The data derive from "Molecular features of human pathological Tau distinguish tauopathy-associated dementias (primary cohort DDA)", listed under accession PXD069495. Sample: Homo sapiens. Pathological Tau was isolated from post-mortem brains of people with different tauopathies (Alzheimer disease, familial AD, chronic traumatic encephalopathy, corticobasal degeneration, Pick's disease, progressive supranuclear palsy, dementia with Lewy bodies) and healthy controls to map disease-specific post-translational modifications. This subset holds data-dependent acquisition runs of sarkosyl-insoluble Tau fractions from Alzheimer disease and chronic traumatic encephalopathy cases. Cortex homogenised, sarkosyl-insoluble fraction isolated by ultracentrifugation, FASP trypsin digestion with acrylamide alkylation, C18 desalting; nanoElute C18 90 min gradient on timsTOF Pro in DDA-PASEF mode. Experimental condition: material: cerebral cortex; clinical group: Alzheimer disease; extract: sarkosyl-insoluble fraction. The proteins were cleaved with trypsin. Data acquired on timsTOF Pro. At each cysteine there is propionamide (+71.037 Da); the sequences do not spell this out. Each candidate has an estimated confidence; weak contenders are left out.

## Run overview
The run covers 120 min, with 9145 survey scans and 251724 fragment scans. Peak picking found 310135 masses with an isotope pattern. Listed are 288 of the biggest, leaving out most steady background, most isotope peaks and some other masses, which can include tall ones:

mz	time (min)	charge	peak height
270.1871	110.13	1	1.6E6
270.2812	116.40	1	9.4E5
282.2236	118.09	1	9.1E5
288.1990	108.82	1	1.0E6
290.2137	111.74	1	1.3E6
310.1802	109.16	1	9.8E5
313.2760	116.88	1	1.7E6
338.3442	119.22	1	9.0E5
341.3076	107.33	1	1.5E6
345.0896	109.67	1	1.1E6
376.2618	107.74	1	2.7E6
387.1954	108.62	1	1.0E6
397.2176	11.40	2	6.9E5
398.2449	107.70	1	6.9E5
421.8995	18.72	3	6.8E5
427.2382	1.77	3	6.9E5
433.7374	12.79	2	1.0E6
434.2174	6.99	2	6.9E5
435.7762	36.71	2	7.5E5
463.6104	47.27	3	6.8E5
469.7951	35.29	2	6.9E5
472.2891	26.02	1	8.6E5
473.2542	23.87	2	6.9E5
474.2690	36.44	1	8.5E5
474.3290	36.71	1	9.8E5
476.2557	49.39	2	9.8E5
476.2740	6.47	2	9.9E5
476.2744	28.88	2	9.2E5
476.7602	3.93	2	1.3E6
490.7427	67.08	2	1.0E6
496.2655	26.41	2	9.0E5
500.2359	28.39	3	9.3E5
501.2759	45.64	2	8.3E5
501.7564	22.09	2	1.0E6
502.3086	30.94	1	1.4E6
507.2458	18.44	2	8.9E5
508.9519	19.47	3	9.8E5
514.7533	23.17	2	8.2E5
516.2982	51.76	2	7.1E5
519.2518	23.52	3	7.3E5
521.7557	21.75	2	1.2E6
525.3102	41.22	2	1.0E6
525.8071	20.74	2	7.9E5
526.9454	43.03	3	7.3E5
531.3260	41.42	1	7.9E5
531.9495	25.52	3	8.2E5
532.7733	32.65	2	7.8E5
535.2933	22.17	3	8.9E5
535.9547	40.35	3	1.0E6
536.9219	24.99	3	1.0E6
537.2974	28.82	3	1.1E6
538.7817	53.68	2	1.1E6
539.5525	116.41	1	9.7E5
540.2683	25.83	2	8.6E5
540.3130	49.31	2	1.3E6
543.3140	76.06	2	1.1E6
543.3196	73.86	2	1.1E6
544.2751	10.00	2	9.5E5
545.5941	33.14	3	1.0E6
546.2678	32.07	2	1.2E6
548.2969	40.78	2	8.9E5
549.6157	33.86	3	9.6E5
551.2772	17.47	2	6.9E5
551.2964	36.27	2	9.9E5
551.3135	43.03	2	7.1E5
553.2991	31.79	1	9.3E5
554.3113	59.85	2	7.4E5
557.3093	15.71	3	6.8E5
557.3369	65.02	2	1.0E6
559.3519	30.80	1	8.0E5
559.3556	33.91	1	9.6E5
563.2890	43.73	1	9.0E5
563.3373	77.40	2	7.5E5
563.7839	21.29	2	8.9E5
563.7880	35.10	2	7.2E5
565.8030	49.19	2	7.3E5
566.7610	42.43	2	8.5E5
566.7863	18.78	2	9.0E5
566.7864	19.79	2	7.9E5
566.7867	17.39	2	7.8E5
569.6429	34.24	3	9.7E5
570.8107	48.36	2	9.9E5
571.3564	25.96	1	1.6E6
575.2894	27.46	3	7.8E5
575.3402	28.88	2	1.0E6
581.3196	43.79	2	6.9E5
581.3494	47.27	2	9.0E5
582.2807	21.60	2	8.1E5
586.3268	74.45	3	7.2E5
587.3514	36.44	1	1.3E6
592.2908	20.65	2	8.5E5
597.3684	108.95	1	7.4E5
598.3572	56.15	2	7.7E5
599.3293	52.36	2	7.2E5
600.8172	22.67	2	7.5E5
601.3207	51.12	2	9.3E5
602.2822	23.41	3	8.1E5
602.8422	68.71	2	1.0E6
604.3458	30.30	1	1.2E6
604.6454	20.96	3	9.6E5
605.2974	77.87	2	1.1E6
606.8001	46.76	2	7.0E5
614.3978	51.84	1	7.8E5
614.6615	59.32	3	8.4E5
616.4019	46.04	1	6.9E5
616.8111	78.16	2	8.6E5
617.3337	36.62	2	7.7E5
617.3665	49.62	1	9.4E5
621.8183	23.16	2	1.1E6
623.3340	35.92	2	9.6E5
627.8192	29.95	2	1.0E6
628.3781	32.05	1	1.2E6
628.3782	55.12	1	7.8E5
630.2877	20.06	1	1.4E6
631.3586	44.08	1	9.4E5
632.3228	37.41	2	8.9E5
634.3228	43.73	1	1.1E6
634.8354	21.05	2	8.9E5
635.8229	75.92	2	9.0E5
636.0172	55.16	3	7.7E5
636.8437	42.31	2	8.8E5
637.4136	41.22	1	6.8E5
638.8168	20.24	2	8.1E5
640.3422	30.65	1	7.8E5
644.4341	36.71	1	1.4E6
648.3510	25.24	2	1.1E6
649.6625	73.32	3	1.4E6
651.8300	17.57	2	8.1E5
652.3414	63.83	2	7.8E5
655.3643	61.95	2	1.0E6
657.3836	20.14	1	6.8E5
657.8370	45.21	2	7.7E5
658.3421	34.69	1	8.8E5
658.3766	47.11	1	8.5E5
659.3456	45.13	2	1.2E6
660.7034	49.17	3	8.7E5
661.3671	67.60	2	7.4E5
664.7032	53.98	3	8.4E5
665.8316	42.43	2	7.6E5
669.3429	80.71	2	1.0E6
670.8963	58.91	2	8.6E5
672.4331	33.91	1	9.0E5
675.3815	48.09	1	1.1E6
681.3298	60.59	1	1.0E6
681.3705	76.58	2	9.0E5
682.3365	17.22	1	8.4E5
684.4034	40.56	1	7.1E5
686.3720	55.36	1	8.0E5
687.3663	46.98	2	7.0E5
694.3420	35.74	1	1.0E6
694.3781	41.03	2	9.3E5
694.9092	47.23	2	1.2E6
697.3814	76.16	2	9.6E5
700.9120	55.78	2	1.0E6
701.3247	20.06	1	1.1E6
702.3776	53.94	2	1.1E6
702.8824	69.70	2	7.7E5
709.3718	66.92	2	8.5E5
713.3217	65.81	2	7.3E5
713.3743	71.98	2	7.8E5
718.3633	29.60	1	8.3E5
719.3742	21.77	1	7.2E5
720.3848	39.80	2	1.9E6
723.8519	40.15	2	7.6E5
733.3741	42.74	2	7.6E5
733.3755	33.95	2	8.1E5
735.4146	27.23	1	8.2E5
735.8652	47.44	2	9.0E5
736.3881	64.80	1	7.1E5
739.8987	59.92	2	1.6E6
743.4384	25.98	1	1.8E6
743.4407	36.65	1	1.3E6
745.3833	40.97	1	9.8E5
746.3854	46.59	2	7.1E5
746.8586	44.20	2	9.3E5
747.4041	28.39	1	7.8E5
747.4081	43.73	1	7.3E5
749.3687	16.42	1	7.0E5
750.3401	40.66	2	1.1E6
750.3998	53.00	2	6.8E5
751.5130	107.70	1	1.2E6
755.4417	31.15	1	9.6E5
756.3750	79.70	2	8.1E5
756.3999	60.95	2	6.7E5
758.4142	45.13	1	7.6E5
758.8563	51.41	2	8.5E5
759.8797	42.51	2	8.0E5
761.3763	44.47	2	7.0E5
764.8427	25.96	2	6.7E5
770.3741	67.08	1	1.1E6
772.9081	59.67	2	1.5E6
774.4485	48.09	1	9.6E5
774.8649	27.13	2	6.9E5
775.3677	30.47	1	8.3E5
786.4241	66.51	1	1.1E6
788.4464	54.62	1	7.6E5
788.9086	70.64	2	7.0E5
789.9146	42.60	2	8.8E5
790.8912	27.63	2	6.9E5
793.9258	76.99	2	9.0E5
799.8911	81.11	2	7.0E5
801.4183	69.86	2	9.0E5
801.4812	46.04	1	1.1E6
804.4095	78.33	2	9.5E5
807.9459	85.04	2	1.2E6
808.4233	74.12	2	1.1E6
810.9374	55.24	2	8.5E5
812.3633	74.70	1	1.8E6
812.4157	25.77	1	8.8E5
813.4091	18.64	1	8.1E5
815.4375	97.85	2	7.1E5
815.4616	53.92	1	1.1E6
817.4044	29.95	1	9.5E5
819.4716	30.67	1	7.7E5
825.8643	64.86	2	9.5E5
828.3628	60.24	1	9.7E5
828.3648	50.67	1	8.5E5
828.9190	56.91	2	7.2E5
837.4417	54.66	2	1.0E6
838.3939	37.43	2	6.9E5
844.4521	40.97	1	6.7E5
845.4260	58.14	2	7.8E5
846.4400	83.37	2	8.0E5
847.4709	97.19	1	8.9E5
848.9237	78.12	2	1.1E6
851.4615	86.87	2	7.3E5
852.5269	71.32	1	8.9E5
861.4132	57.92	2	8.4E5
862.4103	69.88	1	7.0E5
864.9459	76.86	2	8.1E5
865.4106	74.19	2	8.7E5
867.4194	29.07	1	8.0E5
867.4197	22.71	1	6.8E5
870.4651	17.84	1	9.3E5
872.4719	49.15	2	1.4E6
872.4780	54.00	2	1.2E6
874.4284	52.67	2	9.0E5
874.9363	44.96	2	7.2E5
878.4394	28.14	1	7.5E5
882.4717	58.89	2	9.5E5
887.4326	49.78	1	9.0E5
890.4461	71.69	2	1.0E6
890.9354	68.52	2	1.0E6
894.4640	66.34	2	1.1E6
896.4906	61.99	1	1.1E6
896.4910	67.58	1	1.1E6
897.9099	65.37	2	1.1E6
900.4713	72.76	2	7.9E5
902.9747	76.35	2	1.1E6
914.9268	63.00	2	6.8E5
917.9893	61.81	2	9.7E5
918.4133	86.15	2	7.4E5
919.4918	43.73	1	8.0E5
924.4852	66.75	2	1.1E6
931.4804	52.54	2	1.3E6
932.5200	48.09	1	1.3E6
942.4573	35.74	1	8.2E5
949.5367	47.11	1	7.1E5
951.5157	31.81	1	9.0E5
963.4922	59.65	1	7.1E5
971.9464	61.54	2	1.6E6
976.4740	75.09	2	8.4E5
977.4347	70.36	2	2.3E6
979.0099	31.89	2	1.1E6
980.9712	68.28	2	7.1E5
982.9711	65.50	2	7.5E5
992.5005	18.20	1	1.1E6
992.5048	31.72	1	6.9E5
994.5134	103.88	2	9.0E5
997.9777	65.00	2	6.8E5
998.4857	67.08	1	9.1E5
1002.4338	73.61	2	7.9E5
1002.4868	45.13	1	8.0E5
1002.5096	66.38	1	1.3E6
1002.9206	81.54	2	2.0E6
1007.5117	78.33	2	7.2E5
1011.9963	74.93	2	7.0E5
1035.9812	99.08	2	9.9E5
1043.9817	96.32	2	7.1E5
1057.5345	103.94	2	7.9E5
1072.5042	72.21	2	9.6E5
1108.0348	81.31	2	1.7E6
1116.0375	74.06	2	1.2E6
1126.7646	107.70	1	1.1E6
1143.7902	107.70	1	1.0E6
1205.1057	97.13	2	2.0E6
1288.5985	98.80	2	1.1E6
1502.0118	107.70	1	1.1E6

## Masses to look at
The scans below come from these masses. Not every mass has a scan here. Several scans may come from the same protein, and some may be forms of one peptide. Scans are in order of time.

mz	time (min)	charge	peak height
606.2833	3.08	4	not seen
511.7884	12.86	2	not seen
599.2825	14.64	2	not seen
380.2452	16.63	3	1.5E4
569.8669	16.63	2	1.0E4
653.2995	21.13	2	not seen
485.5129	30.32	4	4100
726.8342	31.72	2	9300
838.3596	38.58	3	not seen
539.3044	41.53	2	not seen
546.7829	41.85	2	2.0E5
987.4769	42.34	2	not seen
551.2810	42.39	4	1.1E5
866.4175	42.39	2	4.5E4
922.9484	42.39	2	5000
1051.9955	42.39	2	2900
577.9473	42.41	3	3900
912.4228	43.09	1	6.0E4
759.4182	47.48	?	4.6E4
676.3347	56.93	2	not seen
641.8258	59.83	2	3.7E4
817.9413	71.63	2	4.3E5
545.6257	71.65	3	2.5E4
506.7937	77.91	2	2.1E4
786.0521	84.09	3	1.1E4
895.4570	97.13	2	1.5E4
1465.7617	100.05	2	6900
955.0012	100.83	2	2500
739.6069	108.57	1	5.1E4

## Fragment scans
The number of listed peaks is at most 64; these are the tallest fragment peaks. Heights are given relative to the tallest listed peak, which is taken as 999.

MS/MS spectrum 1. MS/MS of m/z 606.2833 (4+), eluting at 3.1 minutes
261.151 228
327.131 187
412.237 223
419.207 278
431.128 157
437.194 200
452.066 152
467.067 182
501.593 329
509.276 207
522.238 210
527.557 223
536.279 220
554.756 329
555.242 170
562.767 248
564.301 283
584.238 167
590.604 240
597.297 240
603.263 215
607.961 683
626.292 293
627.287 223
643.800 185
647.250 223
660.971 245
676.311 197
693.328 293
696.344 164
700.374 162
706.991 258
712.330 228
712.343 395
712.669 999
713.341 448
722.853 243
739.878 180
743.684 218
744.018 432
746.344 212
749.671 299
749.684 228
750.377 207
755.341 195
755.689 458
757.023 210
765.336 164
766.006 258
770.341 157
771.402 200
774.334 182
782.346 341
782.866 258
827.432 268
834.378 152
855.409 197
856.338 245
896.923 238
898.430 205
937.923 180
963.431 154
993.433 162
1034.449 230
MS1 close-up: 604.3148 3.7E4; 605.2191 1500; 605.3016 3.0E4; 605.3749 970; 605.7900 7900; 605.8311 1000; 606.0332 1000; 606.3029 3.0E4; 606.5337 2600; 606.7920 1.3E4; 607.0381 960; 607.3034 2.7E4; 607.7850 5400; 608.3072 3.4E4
Marked peaks: {"261.151": "y2", "554.756": "y9++", "676.311": "y11++", "782.346": "y13++", "896.923": "y15++", "660.971": "y17+++", "693.328": "y18+++", "712.330": "y19+++", "755.341": "y20+++", "746.344": "y6-H2O", "834.378": "y7-NH3", "327.131": "b4-H2O", "713.341": "b14-H2O++"}
First choice: SAEGPSTTKPDDKEQSKEMN[Deamidated]NK
Assignment confidence: 0.30
Runners-up: SAEGPSTTKPDDKEQSKEMNN[Deamidated]K (0.10)
Localization is not certain.
From: Microtubule-associated protein 6 (MAP6, Q96JE9), if the peptide is right

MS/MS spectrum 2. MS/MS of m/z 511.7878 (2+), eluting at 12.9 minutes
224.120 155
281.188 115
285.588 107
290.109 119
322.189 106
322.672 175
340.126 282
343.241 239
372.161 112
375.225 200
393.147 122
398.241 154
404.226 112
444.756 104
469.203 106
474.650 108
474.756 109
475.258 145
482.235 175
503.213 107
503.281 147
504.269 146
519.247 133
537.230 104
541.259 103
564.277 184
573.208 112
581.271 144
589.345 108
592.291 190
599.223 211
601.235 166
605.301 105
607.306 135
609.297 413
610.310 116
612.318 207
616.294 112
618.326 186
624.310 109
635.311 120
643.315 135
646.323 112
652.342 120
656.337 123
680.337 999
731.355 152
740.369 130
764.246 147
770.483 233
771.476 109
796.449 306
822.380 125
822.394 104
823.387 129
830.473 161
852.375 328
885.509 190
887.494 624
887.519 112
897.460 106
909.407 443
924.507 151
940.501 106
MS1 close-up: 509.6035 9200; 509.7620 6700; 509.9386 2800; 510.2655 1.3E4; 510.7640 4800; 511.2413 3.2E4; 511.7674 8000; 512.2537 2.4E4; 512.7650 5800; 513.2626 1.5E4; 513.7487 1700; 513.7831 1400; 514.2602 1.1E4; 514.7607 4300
Marked peaks: {"343.241": "y3", "770.483": "y8", "885.509": "y9", "340.126": "b3", "609.297": "b6", "680.337": "b7", "393.147": "b4-H2O", "652.342": "a7", "503.281": "prec-NH3++"}
First choice: HDSAVVAPVK
Assignment confidence: 0.98
From: Microtubule-associated protein 6 (MAP6, Q96JE9)

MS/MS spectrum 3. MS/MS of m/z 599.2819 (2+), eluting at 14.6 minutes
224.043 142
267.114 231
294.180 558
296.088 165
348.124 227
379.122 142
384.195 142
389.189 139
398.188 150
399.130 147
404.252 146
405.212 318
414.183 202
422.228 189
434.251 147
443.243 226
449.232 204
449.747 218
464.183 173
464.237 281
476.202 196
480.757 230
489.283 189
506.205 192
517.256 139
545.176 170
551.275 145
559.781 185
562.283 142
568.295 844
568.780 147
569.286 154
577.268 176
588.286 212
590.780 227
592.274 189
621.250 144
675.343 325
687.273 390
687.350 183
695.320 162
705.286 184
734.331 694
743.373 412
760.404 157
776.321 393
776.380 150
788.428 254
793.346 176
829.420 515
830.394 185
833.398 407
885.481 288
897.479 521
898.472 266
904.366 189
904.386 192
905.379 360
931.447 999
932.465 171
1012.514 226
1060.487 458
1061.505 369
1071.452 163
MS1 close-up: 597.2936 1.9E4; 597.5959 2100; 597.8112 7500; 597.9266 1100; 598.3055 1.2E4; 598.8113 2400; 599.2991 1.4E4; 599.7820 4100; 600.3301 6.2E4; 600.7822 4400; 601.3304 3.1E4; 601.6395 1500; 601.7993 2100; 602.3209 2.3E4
Marked peaks: {"294.180": "y2", "743.373": "y6", "830.394": "y7", "931.447": "y8", "1060.487": "y9", "267.114": "b2", "705.286": "b6", "776.321": "b7", "904.386": "b8", "405.212": "y3-NH3", "687.273": "b6-H2O"}
First choice: HETSYSAQFK
Assignment confidence: 0.99
From: Microtubule-associated protein 6 (MAP6, Q96JE9)

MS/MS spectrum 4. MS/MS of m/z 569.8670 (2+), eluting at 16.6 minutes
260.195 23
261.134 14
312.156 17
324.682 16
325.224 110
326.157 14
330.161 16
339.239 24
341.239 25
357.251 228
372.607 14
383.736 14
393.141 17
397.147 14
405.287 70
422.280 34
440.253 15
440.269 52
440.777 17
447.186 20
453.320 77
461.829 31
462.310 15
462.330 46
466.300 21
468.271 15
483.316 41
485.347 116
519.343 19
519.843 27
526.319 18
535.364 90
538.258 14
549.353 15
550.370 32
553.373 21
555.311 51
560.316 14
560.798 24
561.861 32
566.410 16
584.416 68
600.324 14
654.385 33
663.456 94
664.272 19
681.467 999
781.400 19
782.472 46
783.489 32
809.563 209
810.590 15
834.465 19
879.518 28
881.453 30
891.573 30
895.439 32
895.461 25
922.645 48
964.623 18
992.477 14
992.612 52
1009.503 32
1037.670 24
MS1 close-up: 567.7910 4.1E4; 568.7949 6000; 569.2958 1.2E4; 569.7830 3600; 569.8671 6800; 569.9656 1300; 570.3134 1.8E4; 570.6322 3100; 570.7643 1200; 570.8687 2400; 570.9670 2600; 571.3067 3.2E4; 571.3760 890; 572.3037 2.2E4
Marked peaks: {"260.195": "y2", "357.251": "y3", "485.347": "y4", "584.416": "y5", "681.467": "y6", "341.239": "y6++", "809.563": "y7", "405.287": "y7++", "922.645": "y8", "461.829": "y8++", "1037.670": "y9", "519.343": "y9++", "330.161": "b3", "555.311": "b5", "654.385": "b6", "782.472": "b7", "879.518": "b8", "440.269": "b8++", "992.612": "b9", "339.239": "y3-H2O", "453.320": "y8-NH3++", "312.156": "b3-H2O", "440.253": "b4-H2O", "964.623": "a9", "325.224": "internal-KPV", "422.280": "internal-PVKP", "535.364": "internal-PVKPI"}
First choice: TDIKPVKPIK
Assignment confidence: 0.99
From: Microtubule-associated protein 6 (MAP6, Q96JE9)

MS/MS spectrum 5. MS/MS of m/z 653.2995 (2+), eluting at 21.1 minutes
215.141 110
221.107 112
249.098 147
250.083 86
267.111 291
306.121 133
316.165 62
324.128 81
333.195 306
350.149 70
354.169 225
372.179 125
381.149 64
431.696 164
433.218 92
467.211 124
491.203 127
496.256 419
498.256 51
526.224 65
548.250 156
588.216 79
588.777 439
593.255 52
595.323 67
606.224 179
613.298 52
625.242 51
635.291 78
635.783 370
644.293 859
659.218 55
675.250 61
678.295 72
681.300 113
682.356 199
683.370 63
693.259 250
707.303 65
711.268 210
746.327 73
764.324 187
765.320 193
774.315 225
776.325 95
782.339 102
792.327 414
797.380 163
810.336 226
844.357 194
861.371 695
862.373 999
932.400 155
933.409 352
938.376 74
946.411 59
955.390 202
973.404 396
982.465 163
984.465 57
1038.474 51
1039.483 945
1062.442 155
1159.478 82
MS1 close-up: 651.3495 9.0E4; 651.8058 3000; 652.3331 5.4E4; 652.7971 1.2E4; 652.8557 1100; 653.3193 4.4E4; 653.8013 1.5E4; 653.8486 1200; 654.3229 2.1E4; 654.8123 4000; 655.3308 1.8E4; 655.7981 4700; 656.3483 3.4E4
Marked peaks: {"333.195": "y2", "496.256": "y3", "595.323": "y4", "682.356": "y5", "797.380": "y6", "982.465": "y8", "1039.483": "y9", "588.777": "y10++", "267.111": "b2", "324.128": "b3", "381.149": "b4", "711.268": "b7", "810.336": "b8", "973.404": "b9", "1159.478": "b10", "316.165": "y2-NH3", "249.098": "b2-H2O", "306.121": "b3-H2O", "491.203": "b5-H2O", "606.224": "b6-H2O", "693.259": "b7-H2O", "792.327": "b8-H2O", "955.390": "b9-H2O", "782.339": "a8", "644.293": "prec-H2O++", "350.149": "internal-YW"}
First choice: EHGGQDSVYWK
Assignment confidence: 0.99
From: F-box only protein 2 (FBXO2, Q9UK22)

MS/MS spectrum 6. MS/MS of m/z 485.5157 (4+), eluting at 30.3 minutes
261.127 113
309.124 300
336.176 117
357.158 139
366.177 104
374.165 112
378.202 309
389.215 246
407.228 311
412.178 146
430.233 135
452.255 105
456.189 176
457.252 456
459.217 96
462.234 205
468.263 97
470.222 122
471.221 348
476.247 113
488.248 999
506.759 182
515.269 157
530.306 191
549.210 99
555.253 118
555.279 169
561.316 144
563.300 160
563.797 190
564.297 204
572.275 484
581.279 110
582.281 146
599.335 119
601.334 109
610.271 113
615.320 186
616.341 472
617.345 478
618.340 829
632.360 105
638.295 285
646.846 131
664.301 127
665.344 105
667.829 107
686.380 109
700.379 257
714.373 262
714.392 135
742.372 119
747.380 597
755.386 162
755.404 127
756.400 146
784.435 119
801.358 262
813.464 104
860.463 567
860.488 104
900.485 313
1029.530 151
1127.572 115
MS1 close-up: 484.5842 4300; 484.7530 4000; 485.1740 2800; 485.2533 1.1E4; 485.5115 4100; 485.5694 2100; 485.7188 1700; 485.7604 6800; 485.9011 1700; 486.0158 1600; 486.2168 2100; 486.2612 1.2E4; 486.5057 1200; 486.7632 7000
Marked peaks: {"457.252": "y4", "572.275": "y5", "700.379": "y6", "813.464": "y7", "900.485": "y8", "1029.530": "y9", "515.269": "y9++", "615.320": "b6", "714.373": "b7", "407.228": "b8++", "563.797": "b11++", "555.253": "y5-NH3", "506.759": "y9-NH3++", "555.279": "b11-NH3++", "686.380": "a7", "564.297": "b11++ isotope"}
First choice: VKDQGSVVPESLKDQGPR
Assignment confidence: 0.99
From: Microtubule-associated protein 6 (MAP6, Q96JE9)

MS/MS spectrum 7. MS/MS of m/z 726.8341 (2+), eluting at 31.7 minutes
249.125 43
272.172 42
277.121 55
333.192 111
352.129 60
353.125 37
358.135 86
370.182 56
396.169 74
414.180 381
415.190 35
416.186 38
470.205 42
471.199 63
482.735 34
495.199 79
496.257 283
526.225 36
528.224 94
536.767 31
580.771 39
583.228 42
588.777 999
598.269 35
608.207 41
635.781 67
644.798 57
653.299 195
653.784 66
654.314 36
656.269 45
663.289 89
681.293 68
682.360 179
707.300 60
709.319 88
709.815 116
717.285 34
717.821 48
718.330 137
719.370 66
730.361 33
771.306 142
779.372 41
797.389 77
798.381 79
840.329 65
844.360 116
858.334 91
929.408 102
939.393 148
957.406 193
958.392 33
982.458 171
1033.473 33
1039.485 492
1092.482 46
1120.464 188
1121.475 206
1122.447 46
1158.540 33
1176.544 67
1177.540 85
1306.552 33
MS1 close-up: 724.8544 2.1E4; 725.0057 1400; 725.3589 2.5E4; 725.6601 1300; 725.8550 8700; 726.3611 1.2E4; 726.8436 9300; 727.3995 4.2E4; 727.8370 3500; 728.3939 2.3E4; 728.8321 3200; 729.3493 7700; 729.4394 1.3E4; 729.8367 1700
Compared with scan 5, the neutral mass is about 147.07 Da heavier. The peaks in common include scan 5's y2, y3, y5, y6, y8, y9 and y10++. Moved by the same mass: scan 5's b2 to 414.180 (b3 here), b3 to 471.199 (b4 here), b4 to 528.224 (b5 here), b7 to 858.334 (b8 here), b8 to 957.406 (b9 here).
Marked peaks: {"333.192": "y2", "496.257": "y3", "682.360": "y5", "797.389": "y6", "982.458": "y8", "1039.485": "y9", "1176.544": "y10", "588.777": "y10++", "653.299": "y11++", "277.121": "b2", "414.180": "b3", "471.199": "b4", "528.224": "b5", "656.269": "b6", "771.306": "b7", "858.334": "b8", "957.406": "b9", "1120.464": "b10", "1306.552": "b11", "653.784": "b11++", "779.372": "y6-H2O", "482.735": "y8-H2O++", "1158.540": "y10-H2O", "396.169": "b3-H2O", "840.329": "b8-H2O", "939.393": "b9-H2O", "470.205": "b9-H2O++", "249.125": "a2", "929.408": "a9", "1092.482": "a10", "717.821": "prec-H2O++", "718.330": "prec-NH3++", "358.135": "internal-GGQD", "1121.475": "b10 isotope", "1177.540": "y10 isotope"}
First choice: FEHGGQDSVYWK
Assignment confidence: 0.99
From: F-box only protein 2 (FBXO2, Q9UK22)

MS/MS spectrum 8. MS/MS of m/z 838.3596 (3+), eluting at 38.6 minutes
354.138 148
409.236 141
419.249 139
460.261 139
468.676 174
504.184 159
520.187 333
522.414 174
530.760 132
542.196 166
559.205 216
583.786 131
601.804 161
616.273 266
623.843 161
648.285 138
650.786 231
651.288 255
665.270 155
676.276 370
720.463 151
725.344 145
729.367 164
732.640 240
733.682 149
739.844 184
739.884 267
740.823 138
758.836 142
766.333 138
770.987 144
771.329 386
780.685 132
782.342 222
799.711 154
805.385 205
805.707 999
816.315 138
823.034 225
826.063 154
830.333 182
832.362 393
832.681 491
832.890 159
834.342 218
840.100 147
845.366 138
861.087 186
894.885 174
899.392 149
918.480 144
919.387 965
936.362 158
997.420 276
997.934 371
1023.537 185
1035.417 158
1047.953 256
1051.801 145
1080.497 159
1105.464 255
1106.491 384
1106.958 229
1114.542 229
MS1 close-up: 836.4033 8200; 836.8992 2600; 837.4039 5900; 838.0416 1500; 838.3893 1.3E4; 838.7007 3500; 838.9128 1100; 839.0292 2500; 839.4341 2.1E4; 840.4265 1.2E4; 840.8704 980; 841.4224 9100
Marked peaks: {"832.362": "y15++", "919.387": "y16++", "997.420": "y18++", "1047.953": "y19++", "1105.464": "y20++", "520.187": "b5", "676.276": "b7", "648.285": "a7"}
First choice: SDTDTGVCSGTDEDPDDKNAPFR
Assignment confidence: 0.60
From: WD repeat-containing protein 44 (WDR44, Q5JSH3), if the peptide is right

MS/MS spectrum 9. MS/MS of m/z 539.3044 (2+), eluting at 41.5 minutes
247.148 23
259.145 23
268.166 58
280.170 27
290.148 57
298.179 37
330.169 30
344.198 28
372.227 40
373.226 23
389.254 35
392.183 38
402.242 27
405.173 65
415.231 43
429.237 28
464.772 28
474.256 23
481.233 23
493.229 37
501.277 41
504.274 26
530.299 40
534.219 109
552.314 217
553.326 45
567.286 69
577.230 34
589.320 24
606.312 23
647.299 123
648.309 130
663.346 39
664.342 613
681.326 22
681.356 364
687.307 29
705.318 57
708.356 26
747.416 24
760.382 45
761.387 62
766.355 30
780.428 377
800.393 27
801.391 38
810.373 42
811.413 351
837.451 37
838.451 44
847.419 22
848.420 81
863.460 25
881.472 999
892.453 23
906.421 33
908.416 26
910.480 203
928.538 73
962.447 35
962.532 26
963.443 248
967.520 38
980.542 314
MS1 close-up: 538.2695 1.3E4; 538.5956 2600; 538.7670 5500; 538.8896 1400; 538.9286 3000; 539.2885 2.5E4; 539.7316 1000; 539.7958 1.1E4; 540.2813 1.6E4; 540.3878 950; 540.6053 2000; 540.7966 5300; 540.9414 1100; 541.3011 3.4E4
Marked peaks: {"389.254": "y3", "552.314": "y4", "681.356": "y5", "780.428": "y6", "881.472": "y7", "980.542": "y8", "298.179": "b3", "372.227": "y3-NH3", "663.346": "y5-H2O", "863.460": "y7-H2O", "962.532": "y8-H2O", "530.299": "prec-H2O++", "330.169": "internal-TVE", "392.183": "internal-VEY", "429.237": "internal-VTVE", "493.229": "internal-TVEY"}
First choice: PVTVEYITR
Assignment confidence: 0.99
From: Proteasome subunit alpha type-7 (PSMA7, O14818) (or a close relative)

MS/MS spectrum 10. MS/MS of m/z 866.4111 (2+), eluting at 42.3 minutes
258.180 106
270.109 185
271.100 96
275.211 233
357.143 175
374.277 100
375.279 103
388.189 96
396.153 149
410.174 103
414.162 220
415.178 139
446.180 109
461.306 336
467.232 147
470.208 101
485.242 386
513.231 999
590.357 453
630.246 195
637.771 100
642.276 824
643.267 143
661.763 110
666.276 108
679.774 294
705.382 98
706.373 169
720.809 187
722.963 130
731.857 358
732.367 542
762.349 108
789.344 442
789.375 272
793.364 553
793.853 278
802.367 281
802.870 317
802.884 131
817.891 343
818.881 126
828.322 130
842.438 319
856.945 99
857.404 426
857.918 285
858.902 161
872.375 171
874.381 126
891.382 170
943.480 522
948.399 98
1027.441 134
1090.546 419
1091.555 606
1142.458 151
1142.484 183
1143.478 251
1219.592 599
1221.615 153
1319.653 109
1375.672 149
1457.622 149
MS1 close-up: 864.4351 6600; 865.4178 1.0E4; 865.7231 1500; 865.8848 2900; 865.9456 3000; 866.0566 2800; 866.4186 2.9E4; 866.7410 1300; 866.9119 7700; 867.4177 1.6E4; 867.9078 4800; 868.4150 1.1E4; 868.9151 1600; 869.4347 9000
Marked peaks: {"275.211": "y2", "374.277": "y3", "461.306": "y4", "590.357": "y5", "705.382": "y6", "842.438": "y7", "943.480": "y8", "1090.546": "y9", "1219.592": "y10", "1375.672": "y12", "731.857": "y13++", "789.375": "y14++", "817.891": "y15++", "270.109": "b3", "357.143": "b4", "414.162": "b5", "513.231": "b6", "642.276": "b7", "789.344": "b8", "1027.441": "b10", "1142.484": "b11", "679.774": "b13++", "1457.622": "b14", "793.364": "b15++", "258.180": "y2-NH3", "396.153": "b5-H2O", "872.375": "b9-H2O", "857.404": "prec-H2O++", "1143.478": "b11 isotope"}
First choice: PGDSGVEFTHDESVKK
Assignment confidence: 0.99
From: F-box only protein 2 (FBXO2, Q9UK22)

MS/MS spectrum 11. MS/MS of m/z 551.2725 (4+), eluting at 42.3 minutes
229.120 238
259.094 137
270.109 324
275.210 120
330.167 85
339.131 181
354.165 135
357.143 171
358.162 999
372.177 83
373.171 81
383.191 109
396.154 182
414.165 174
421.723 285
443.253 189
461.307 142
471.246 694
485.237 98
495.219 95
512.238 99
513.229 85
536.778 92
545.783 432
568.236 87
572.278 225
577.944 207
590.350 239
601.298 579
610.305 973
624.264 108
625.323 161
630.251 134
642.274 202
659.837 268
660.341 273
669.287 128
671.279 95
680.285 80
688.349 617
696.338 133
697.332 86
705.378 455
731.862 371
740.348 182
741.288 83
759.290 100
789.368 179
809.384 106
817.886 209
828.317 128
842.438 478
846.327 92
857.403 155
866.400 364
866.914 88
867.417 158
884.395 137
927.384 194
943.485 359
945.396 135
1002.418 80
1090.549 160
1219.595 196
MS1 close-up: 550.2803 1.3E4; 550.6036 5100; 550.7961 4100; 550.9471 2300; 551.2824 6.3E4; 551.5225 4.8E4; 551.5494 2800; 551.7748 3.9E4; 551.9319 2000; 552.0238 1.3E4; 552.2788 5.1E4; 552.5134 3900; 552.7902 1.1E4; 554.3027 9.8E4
Against scan 10, the neutral mass is about 470.25 Da heavier. The two peak together, so the shorter may have broken off the longer in the ion source. Shared peaks include that scan's y6, y7, y8, y9, y10, y13++, y14++ and y15++. Moved by the same mass: scan 10's b3 to 740.348 (b7 here), b5 to 884.395 (b9 here).
Marked peaks: {"275.210": "y2", "461.307": "y4", "590.350": "y5", "705.378": "y6", "842.438": "y7", "421.723": "y7++", "943.485": "y8", "1090.549": "y9", "545.783": "y9++", "1219.595": "y10", "610.305": "y10++", "659.837": "y11++", "688.349": "y12++", "731.862": "y13++", "789.368": "y14++", "817.886": "y15++", "577.944": "y16+++", "229.120": "b2", "358.162": "b3", "471.246": "b4", "625.323": "b6", "740.348": "b7", "884.395": "b9", "536.778": "y9-H2O++", "601.298": "y10-H2O++", "809.384": "y15-NH3++", "857.403": "y16-H2O++", "330.167": "a3", "443.253": "a4", "259.094": "internal-EE", "270.109": "internal-PGD", "354.165": "internal-EEL-H2O", "357.143": "internal-PGDS", "372.177": "internal-EEL", "373.171": "internal-SGVE", "383.191": "internal-LPGD", "414.165": "internal-PGDSG", "513.229": "internal-PGDSGV", "660.341": "y11++ isotope"}
First choice: VEELPGDSGVEFTHDESVKK
Assignment confidence: 0.99
From: F-box only protein 2 (FBXO2, Q9UK22)

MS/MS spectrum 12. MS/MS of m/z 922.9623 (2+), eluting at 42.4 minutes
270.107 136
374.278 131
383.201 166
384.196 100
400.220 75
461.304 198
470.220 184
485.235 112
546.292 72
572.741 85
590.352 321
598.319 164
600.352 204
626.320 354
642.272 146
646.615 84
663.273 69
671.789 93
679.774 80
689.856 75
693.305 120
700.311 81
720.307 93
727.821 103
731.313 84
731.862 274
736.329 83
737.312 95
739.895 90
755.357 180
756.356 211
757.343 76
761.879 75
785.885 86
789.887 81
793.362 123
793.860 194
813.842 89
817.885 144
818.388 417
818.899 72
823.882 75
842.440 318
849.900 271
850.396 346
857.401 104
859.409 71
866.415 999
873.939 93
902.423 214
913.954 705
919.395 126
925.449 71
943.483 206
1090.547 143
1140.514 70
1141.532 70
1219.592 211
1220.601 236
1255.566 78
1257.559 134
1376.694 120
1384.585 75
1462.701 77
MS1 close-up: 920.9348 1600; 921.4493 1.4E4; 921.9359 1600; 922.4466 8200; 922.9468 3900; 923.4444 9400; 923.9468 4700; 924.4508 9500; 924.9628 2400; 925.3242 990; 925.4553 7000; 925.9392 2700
Relative to scan 10, the neutral mass is about 113.10 Da heavier. The two peak together, so the shorter may have broken off the longer in the ion source. Recurring here: scan 10's y4, y5, y7, y8, y9, y10, y13++ and y15++. Shifted by that mass, divided by the ion's charge: scan 10's b6 to 626.320 (b7 here), b11 to 1255.566 (b12 here), b13++ to 736.329 (b14++ here), b15++ to 849.900 (b16++ here).
Marked peaks: {"374.278": "y3", "461.304": "y4", "590.352": "y5", "842.440": "y7", "943.483": "y8", "1090.547": "y9", "1219.592": "y10", "1462.701": "y13", "731.862": "y13++", "817.885": "y15++", "866.415": "y16++", "470.220": "b5", "626.320": "b7", "755.357": "b8", "902.423": "b9", "1140.514": "b11", "1255.566": "b12", "1384.585": "b13", "736.329": "b14++", "849.900": "b16++", "857.401": "y16-H2O++", "598.319": "a7", "913.954": "prec-H2O++", "270.107": "internal-PGD", "850.396": "b16++ isotope", "1220.601": "y10 isotope"}
First choice: LPGDSGVEFTHDESVKK
Assignment confidence: 0.99
From: F-box only protein 2 (FBXO2, Q9UK22)

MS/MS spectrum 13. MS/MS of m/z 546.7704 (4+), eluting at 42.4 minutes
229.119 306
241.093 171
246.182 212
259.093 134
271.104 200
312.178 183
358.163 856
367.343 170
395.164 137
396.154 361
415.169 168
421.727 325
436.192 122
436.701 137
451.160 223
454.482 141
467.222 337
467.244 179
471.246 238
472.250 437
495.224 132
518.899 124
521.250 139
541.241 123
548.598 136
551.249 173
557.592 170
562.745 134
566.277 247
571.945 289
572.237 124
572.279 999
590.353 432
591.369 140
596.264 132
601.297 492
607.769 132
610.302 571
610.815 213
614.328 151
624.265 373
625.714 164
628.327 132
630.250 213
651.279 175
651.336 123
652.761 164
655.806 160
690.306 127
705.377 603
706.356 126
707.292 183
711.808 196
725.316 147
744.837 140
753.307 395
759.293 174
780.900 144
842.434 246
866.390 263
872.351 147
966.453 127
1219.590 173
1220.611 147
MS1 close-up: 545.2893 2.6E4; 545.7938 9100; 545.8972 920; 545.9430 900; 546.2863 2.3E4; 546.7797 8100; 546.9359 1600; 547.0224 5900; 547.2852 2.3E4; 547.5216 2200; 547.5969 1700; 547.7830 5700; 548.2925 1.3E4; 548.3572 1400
Marked peaks: {"590.353": "y5", "705.377": "y6", "842.434": "y7", "421.727": "y7++", "472.250": "y8++", "1219.590": "y10", "610.302": "y10++", "571.945": "y16+++", "229.119": "b2", "358.163": "b3", "471.246": "b4", "866.390": "b9", "601.297": "y10-H2O++", "396.154": "internal-PGDS[Dehydrated]G", "495.224": "internal-PGDS[Dehydrated]GV"}
First choice: VEELPGDS[Dehydrated]GVEFTHDESVKK
Assignment confidence: 0.15
Runners-up: VEELPGD[Dehydrated]SGVEFTHDESVKK (0.15); VEELPGDSGVE[Dehydrated]FTHDESVKK (0.05)
Localization is not certain.
From: F-box only protein 2 (FBXO2, Q9UK22), if the peptide is right

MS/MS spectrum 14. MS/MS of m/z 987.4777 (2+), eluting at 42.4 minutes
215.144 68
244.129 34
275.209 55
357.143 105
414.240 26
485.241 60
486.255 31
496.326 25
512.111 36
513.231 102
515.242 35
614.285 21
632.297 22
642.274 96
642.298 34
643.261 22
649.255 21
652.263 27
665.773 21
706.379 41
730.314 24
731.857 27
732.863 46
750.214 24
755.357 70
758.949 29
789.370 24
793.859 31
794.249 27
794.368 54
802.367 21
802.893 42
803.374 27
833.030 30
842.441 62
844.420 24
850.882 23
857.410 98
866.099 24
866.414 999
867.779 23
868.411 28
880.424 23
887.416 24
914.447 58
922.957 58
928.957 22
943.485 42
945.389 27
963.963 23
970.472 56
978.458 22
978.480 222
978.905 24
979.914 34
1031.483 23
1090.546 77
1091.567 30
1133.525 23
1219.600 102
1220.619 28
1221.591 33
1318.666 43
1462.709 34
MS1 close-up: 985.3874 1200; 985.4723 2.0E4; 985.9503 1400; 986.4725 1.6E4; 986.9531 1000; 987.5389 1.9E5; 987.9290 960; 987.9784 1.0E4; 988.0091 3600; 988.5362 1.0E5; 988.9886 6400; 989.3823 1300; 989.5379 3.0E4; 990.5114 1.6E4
Relative to scan 12, the neutral mass is about 129.03 Da heavier. Recurring here: scan 12's y7, y8, y9, y10, y13, y13++ and y16++. Moved by the same mass: that scan's b7 to 755.357 (b8 here).
Marked peaks: {"275.209": "y2", "842.441": "y7", "943.485": "y8", "1090.546": "y9", "1219.600": "y10", "1318.666": "y11", "1462.709": "y13", "731.857": "y13++", "789.370": "y14++", "866.414": "y16++", "922.957": "y17++", "755.357": "b8", "1031.483": "b10", "857.410": "y16-H2O++", "914.447": "y17-NH3++", "978.480": "prec-H2O++", "244.129": "internal-SGV", "357.143": "internal-PGDS", "513.231": "internal-PGDSGV"}
First choice: ELPGDSGVEFTHDESVKK
Assignment confidence: 0.99
From: F-box only protein 2 (FBXO2, Q9UK22)

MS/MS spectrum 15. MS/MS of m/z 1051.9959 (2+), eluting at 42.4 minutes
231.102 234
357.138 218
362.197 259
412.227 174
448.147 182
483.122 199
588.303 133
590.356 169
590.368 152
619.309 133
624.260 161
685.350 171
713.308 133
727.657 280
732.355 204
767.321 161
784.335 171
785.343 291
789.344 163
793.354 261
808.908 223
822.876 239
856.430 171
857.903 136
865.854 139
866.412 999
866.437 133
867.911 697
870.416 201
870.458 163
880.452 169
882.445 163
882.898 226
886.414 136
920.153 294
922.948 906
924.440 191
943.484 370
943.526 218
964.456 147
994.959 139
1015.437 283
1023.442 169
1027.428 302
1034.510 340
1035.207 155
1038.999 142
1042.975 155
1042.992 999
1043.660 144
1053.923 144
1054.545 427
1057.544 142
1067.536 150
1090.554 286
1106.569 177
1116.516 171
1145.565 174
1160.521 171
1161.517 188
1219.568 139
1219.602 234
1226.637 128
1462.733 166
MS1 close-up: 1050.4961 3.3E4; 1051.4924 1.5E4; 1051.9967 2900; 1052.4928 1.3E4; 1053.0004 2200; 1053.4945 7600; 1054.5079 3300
Against scan 11, this peptide measures about 99.08 Da lighter. The two peak together, so the shorter may have broken off the longer in the ion source. Shared peaks include that scan's y5, y8, y9 and y10.
Marked peaks: {"590.356": "y5", "943.484": "y8", "1090.554": "y9", "1219.602": "y10", "1462.733": "y13", "866.412": "y16++", "922.948": "y17++", "785.343": "b8", "1160.521": "b11", "857.903": "y16-NH3++", "767.321": "b8-H2O", "231.102": "a2", "1042.992": "prec-H2O++", "1161.517": "b11 isotope"}
First choice: EELPGDSGVEFTHDESVKK
Assignment confidence: 0.80
From: F-box only protein 2 (FBXO2, Q9UK22), if the peptide is right

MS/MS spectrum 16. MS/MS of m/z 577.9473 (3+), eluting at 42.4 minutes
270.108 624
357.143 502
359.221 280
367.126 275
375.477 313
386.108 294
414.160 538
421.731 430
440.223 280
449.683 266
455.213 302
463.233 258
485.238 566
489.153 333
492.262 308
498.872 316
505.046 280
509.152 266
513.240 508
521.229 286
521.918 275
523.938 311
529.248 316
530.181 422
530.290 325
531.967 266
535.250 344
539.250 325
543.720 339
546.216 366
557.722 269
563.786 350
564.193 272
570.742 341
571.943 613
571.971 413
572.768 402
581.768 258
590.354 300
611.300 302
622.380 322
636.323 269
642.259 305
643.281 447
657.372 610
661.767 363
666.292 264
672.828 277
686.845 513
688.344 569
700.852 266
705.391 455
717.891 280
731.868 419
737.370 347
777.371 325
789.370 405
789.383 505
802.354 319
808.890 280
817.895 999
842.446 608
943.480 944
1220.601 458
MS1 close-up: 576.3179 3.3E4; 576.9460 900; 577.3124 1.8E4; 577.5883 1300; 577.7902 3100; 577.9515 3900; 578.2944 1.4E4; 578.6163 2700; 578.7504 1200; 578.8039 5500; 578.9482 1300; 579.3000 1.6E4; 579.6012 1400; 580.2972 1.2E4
The same neutral mass as scan 10, at another charge and at about the same time. The peaks in common include that scan's b6, y5, y6, y7, y8, y13++, y14++ and y15++.
Marked peaks: {"590.354": "y5", "705.391": "y6", "842.446": "y7", "421.731": "y7++", "943.480": "y8", "688.344": "y12++", "731.868": "y13++", "789.370": "y14++", "817.895": "y15++", "270.108": "b3", "357.143": "b4", "414.160": "b5", "513.240": "b6", "463.233": "y8-H2O++", "808.890": "y15-H2O++", "485.238": "a6", "571.943": "prec-H2O+++"}
First choice: PGDSGVEFTHDESVKK
Assignment confidence: 0.99
From: F-box only protein 2 (FBXO2, Q9UK22)

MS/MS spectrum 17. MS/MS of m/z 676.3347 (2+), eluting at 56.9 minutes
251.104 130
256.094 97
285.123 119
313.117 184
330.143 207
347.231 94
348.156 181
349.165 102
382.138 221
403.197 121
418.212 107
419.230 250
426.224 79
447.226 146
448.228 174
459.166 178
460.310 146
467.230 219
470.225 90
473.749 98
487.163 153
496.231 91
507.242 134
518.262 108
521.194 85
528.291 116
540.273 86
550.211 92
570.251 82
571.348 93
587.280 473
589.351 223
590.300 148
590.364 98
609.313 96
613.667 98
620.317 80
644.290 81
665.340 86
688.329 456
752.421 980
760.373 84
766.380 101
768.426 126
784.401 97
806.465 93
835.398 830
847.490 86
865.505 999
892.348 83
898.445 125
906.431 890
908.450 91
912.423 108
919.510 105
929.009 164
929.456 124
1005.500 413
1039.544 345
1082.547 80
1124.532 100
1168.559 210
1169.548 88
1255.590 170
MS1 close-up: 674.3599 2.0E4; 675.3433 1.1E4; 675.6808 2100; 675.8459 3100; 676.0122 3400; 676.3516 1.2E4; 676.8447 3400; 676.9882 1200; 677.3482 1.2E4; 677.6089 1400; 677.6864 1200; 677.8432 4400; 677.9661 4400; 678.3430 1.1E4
Marked peaks: {"347.231": "y3", "460.310": "y4", "589.351": "y5", "752.421": "y6", "865.505": "y7", "1039.544": "y8", "256.094": "b3", "313.117": "b4", "487.163": "b5", "892.348": "b8", "571.348": "y5-H2O", "847.490": "y7-H2O", "540.273": "y9-NH3++", "285.123": "a4", "459.166": "a5"}
First choice: S[Dehydrated]DAGCLYELTVK
Assignment confidence: 0.45
Runners-up: SD[Dehydrated]AGCLYELTVK (0.40)
Localization is not certain.
From: F-box only protein 2 (FBXO2, Q9UK22)

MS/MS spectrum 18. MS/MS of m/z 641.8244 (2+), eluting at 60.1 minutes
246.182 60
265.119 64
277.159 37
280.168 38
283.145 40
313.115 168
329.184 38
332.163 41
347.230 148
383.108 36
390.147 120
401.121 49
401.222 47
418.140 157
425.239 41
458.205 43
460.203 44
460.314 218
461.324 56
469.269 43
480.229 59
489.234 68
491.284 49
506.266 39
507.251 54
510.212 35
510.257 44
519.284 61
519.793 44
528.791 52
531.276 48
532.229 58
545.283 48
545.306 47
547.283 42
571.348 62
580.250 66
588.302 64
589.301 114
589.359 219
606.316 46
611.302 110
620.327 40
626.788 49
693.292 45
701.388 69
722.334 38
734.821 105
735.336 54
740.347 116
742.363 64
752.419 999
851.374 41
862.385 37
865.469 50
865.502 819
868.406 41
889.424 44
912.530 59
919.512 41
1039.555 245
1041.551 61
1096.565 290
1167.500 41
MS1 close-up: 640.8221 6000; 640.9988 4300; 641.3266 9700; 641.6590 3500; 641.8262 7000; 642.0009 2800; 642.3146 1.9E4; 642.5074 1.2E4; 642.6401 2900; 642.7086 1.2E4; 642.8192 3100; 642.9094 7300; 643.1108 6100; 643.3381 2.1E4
Marked peaks: {"246.182": "y2", "347.230": "y3", "460.314": "y4", "589.359": "y5", "752.419": "y6", "865.502": "y7", "1039.555": "y8", "1096.565": "y9", "418.140": "b4", "571.348": "y5-H2O", "390.147": "a4", "519.284": "internal-LYEL"}
First choice: DAGCLYELTVK
Assignment confidence: 0.99
From: F-box only protein 2 (FBXO2, Q9UK22)

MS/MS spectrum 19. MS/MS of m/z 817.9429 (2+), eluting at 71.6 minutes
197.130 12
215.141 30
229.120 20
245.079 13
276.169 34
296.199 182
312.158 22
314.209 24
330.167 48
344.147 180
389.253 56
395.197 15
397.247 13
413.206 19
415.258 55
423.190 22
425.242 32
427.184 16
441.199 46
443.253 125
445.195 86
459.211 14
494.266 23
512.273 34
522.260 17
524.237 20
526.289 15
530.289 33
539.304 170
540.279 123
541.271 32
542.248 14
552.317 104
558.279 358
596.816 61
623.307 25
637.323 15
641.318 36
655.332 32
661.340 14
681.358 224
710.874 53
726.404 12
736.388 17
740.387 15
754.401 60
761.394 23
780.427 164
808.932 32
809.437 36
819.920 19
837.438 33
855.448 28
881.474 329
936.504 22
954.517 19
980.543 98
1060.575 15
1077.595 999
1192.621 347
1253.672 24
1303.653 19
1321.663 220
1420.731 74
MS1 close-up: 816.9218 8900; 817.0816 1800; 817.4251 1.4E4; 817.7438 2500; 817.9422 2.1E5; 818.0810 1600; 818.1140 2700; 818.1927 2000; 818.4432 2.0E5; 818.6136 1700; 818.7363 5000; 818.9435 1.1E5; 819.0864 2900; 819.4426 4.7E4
Against scan 9, the neutral mass is about 557.28 Da heavier. Shared peaks include scan 9's y3, y4, y5, y6, y7 and y8. Shifted by that mass: that scan's b3 to 855.448 (b8 here).
Marked peaks: {"276.169": "y2", "389.253": "y3", "552.317": "y4", "681.358": "y5", "780.427": "y6", "881.474": "y7", "980.543": "y8", "1077.595": "y9", "539.304": "y9++", "1192.621": "y10", "596.816": "y10++", "1321.663": "y11", "661.340": "y11++", "1420.731": "y12", "710.874": "y12++", "761.394": "y13++", "215.141": "b2", "314.209": "b3", "443.253": "b4", "558.279": "b5", "655.332": "b6", "754.401": "b7", "855.448": "b8", "954.517": "b9", "1060.575": "y9-NH3", "1303.653": "y11-H2O", "197.130": "b2-H2O", "296.199": "b3-H2O", "425.242": "b4-H2O", "637.323": "b6-H2O", "736.388": "b7-H2O", "837.438": "b8-H2O", "936.504": "b9-H2O", "415.258": "a4", "726.404": "a7", "808.932": "prec-H2O++", "229.120": "internal-VE", "245.079": "internal-ED", "312.158": "internal-DPV", "330.167": "internal-TVE", "344.147": "internal-VED", "397.247": "internal-PVTV", "413.206": "internal-DPVT", "441.199": "internal-VEDP", "445.195": "internal-TVED", "526.289": "internal-PVTVE", "809.437": "prec-H2O++ isotope"}
First choice: LTVEDPVTVEYITR
Assignment confidence: 0.99
From: Proteasome subunit alpha type-7 (PSMA7, O14818) (or a close relative)

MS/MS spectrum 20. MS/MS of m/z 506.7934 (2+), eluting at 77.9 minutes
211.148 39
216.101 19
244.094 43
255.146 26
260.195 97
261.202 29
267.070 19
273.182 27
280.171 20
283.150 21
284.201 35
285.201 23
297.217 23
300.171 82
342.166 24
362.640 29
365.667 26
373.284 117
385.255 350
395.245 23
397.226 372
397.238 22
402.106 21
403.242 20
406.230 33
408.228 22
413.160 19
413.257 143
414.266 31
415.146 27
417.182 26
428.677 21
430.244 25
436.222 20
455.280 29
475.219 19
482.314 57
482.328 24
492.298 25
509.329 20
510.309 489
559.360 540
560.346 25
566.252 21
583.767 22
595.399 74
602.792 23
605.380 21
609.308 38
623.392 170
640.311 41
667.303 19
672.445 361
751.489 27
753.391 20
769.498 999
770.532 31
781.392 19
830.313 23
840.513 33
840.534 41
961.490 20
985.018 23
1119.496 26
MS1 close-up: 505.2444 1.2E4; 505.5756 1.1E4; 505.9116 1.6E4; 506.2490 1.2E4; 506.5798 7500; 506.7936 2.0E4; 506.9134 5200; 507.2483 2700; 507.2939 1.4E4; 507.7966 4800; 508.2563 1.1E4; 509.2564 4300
Marked peaks: {"260.195": "y2", "373.284": "y3", "559.360": "y4", "672.445": "y5", "769.498": "y6", "385.255": "y6++", "840.534": "y7", "244.094": "b3", "640.311": "b6", "753.391": "b7", "436.222": "b5-H2O", "216.101": "a3", "300.171": "internal-LW", "397.226": "internal-PLW", "413.257": "internal-LWL", "510.309": "internal-PLWL", "623.392": "internal-PLWLL"}
First choice: DGAPLWLLK
Assignment confidence: 0.99
From: F-box only protein 2 (FBXO2, Q9UK22)

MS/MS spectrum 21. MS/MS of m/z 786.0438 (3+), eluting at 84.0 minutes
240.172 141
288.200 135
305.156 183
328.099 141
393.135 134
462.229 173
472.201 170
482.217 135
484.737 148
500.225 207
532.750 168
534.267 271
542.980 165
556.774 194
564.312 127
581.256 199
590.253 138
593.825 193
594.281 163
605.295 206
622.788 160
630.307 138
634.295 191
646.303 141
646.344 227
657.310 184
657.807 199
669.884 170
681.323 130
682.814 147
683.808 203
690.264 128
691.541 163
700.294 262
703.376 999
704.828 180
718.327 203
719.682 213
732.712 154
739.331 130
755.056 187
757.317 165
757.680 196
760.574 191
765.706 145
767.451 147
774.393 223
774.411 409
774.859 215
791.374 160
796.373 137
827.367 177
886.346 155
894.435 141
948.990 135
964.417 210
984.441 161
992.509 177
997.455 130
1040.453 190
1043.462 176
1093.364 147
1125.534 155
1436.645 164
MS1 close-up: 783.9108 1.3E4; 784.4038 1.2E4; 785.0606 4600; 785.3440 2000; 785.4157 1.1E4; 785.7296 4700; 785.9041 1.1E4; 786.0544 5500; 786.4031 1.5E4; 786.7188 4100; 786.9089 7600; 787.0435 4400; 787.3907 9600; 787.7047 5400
Marked peaks: {"646.344": "y6", "703.376": "y7", "774.411": "y8", "992.509": "y10", "657.310": "y12++", "682.814": "b11++", "718.327": "b12++", "827.367": "b14++", "657.807": "y12++ isotope"}
First choice: KICALDDNVCM[Oxidation]AFAGLTADAR
Assignment confidence: 0.90
From: Proteasome subunit alpha type-7 (PSMA7, O14818)

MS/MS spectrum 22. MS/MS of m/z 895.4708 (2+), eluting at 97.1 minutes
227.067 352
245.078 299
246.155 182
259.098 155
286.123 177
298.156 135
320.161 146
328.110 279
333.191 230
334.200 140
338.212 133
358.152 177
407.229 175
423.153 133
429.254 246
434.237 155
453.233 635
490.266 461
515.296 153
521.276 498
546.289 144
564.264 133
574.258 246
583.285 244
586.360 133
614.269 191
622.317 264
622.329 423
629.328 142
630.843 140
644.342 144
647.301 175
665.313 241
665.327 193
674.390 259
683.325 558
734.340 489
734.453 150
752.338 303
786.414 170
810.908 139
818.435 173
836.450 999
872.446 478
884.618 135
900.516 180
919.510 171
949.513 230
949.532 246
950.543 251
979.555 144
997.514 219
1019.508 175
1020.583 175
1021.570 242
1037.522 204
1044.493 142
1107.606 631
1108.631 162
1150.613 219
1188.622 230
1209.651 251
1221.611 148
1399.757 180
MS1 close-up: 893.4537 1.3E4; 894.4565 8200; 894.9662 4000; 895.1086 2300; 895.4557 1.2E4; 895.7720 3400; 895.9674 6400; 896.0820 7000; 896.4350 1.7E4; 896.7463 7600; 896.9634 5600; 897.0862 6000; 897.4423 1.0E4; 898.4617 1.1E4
Marked peaks: {"333.191": "y2", "434.237": "y3", "521.276": "y4", "622.317": "y5", "836.450": "y7", "949.532": "y8", "1020.583": "y9", "1107.606": "y10", "338.212": "b3", "453.233": "b4", "683.325": "b6", "818.435": "y7-H2O", "564.264": "b5-H2O", "665.313": "b6-H2O", "752.338": "b7-H2O", "1037.522": "b10-H2O", "1150.613": "b11-H2O", "950.543": "y8 isotope"}
First choice: [Gln->pyro-Glu]-QLLDETSAITLTSTWK
Assignment confidence: 0.99
From: Transcription elongation regulator 1 (TCERG1, O14776)

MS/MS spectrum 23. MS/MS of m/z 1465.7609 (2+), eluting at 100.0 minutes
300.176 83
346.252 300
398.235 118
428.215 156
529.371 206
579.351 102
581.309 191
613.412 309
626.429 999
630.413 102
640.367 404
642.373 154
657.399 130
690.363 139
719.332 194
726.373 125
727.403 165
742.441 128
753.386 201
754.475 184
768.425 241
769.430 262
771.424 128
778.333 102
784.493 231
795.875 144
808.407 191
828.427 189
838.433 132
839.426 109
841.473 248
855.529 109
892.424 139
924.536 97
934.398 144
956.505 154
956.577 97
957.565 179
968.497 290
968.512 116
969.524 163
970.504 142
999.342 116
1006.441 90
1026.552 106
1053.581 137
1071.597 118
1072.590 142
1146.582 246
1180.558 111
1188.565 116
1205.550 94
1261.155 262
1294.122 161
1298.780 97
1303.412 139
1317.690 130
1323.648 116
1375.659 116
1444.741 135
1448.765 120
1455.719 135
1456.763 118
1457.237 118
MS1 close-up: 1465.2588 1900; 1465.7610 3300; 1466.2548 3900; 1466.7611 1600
Marked peaks: {"529.371": "y5", "626.429": "y6", "754.475": "y7", "855.529": "y8", "956.577": "y9", "1071.597": "y10", "640.367": "b6", "768.425": "b7", "968.512": "b9", "769.430": "y14-H2O++", "1456.763": "prec-NH3++", "428.215": "internal-DLQA"}
First choice: AQVIDLQAEGYWEELLDTTQPAIVVK via the M+1 peak
Assignment confidence: 0.45
From: F-box only protein 2 (FBXO2, Q9UK22), if the peptide is right

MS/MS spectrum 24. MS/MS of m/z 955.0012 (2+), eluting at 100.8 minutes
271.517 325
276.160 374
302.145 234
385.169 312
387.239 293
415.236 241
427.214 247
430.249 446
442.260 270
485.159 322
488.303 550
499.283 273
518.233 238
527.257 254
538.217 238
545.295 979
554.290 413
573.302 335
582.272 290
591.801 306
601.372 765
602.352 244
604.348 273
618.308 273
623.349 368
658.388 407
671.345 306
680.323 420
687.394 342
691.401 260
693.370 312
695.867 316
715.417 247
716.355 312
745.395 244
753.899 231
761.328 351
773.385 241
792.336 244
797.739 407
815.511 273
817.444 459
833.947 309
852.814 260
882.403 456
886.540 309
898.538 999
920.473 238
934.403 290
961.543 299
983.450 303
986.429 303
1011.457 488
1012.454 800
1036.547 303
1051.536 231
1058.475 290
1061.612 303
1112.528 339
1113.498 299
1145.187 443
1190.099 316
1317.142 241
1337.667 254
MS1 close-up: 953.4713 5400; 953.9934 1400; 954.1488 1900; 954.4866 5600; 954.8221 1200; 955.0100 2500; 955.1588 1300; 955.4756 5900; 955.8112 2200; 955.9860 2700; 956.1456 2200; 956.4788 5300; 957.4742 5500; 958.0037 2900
Marked peaks: {"430.249": "y4", "1011.457": "y9", "302.145": "b3", "415.236": "b4", "573.302": "b6", "898.538": "b9", "527.257": "y5-H2O", "695.867": "y13-NH3++", "387.239": "a4"}
First choice: PFGISALIVGFDFDGTPR
Assignment confidence: 0.35
From: Proteasome subunit alpha type-7 (PSMA7, O14818), if the peptide is right

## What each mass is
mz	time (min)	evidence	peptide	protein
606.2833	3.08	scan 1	SAEGPSTTKPDDKEQSKEMN[Deamidated]NK (only a guess)	MAP6, if the peptide is right
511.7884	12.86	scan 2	HDSAVVAPVK	MAP6
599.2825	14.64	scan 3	HETSYSAQFK	MAP6
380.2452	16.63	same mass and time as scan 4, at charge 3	TDIKPVKPIK	MAP6
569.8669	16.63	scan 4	TDIKPVKPIK	MAP6
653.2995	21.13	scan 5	EHGGQDSVYWK	FBXO2
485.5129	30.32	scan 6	VKDQGSVVPESLKDQGPR	MAP6
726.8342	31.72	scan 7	FEHGGQDSVYWK	FBXO2
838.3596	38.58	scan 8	SDTDTGVCSGTDEDPDDKNAPFR (uncertain)	WDR44, if the peptide is right
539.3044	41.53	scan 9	PVTVEYITR	PSMA7 (or a close relative)
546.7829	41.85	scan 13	VEELPGDS[Dehydrated]GVEFTHDESVKK (only a guess)	FBXO2, if the peptide is right
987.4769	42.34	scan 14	ELPGDSGVEFTHDESVKK	FBXO2
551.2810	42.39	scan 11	VEELPGDSGVEFTHDESVKK	FBXO2
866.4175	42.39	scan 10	PGDSGVEFTHDESVKK	FBXO2
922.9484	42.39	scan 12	LPGDSGVEFTHDESVKK	FBXO2
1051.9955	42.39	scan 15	EELPGDSGVEFTHDESVKK (uncertain)	FBXO2, if the peptide is right
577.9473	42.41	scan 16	PGDSGVEFTHDESVKK	FBXO2
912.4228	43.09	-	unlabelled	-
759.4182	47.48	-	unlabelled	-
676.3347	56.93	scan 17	S[Dehydrated]DAGCLYELTVK (site uncertain)	FBXO2
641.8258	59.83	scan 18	DAGCLYELTVK	FBXO2
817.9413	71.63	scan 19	LTVEDPVTVEYITR	PSMA7 (or a close relative)
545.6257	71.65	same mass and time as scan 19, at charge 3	LTVEDPVTVEYITR	PSMA7 (or a close relative)
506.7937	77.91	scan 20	DGAPLWLLK	FBXO2
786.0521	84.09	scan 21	KICALDDNVCM[Oxidation]AFAGLTADAR	PSMA7
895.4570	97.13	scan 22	[Gln->pyro-Glu]-QLLDETSAITLTSTWK	TCERG1
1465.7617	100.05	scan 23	AQVIDLQAEGYWEELLDTTQPAIVVK via the M+1 peak (only a guess)	FBXO2, if the peptide is right
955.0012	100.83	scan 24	PFGISALIVGFDFDGTPR (only a guess)	PSMA7, if the peptide is right
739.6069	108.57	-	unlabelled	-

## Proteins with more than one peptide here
- Scans 2, 3, 4 and 6: 4 peptides of Microtubule-associated protein 6 (MAP6, Q96JE9). These scans cover residues 309-318, 332-341, 548-565 and 694-703 of its 813 residues. Scan 1 may belong here too.
- Scans 5, 7, 10, 11, 12, 14, 16, 17, 18 and 20: 9 peptides of F-box only protein 2 (FBXO2, Q9UK22). These scans cover residues 83-91, 148-167, 211-222 and 269-280 of its 296 residues. Scans 13, 15 and 23 may belong here too.
- Scans 9, 19 and 21: 3 peptides of Proteasome subunit alpha type-7 (PSMA7, O14818). These scans cover residues 61-81 and 96-109 of its 248 residues. 2 of the peptides could also come from a close relative. Scan 24 may belong here too.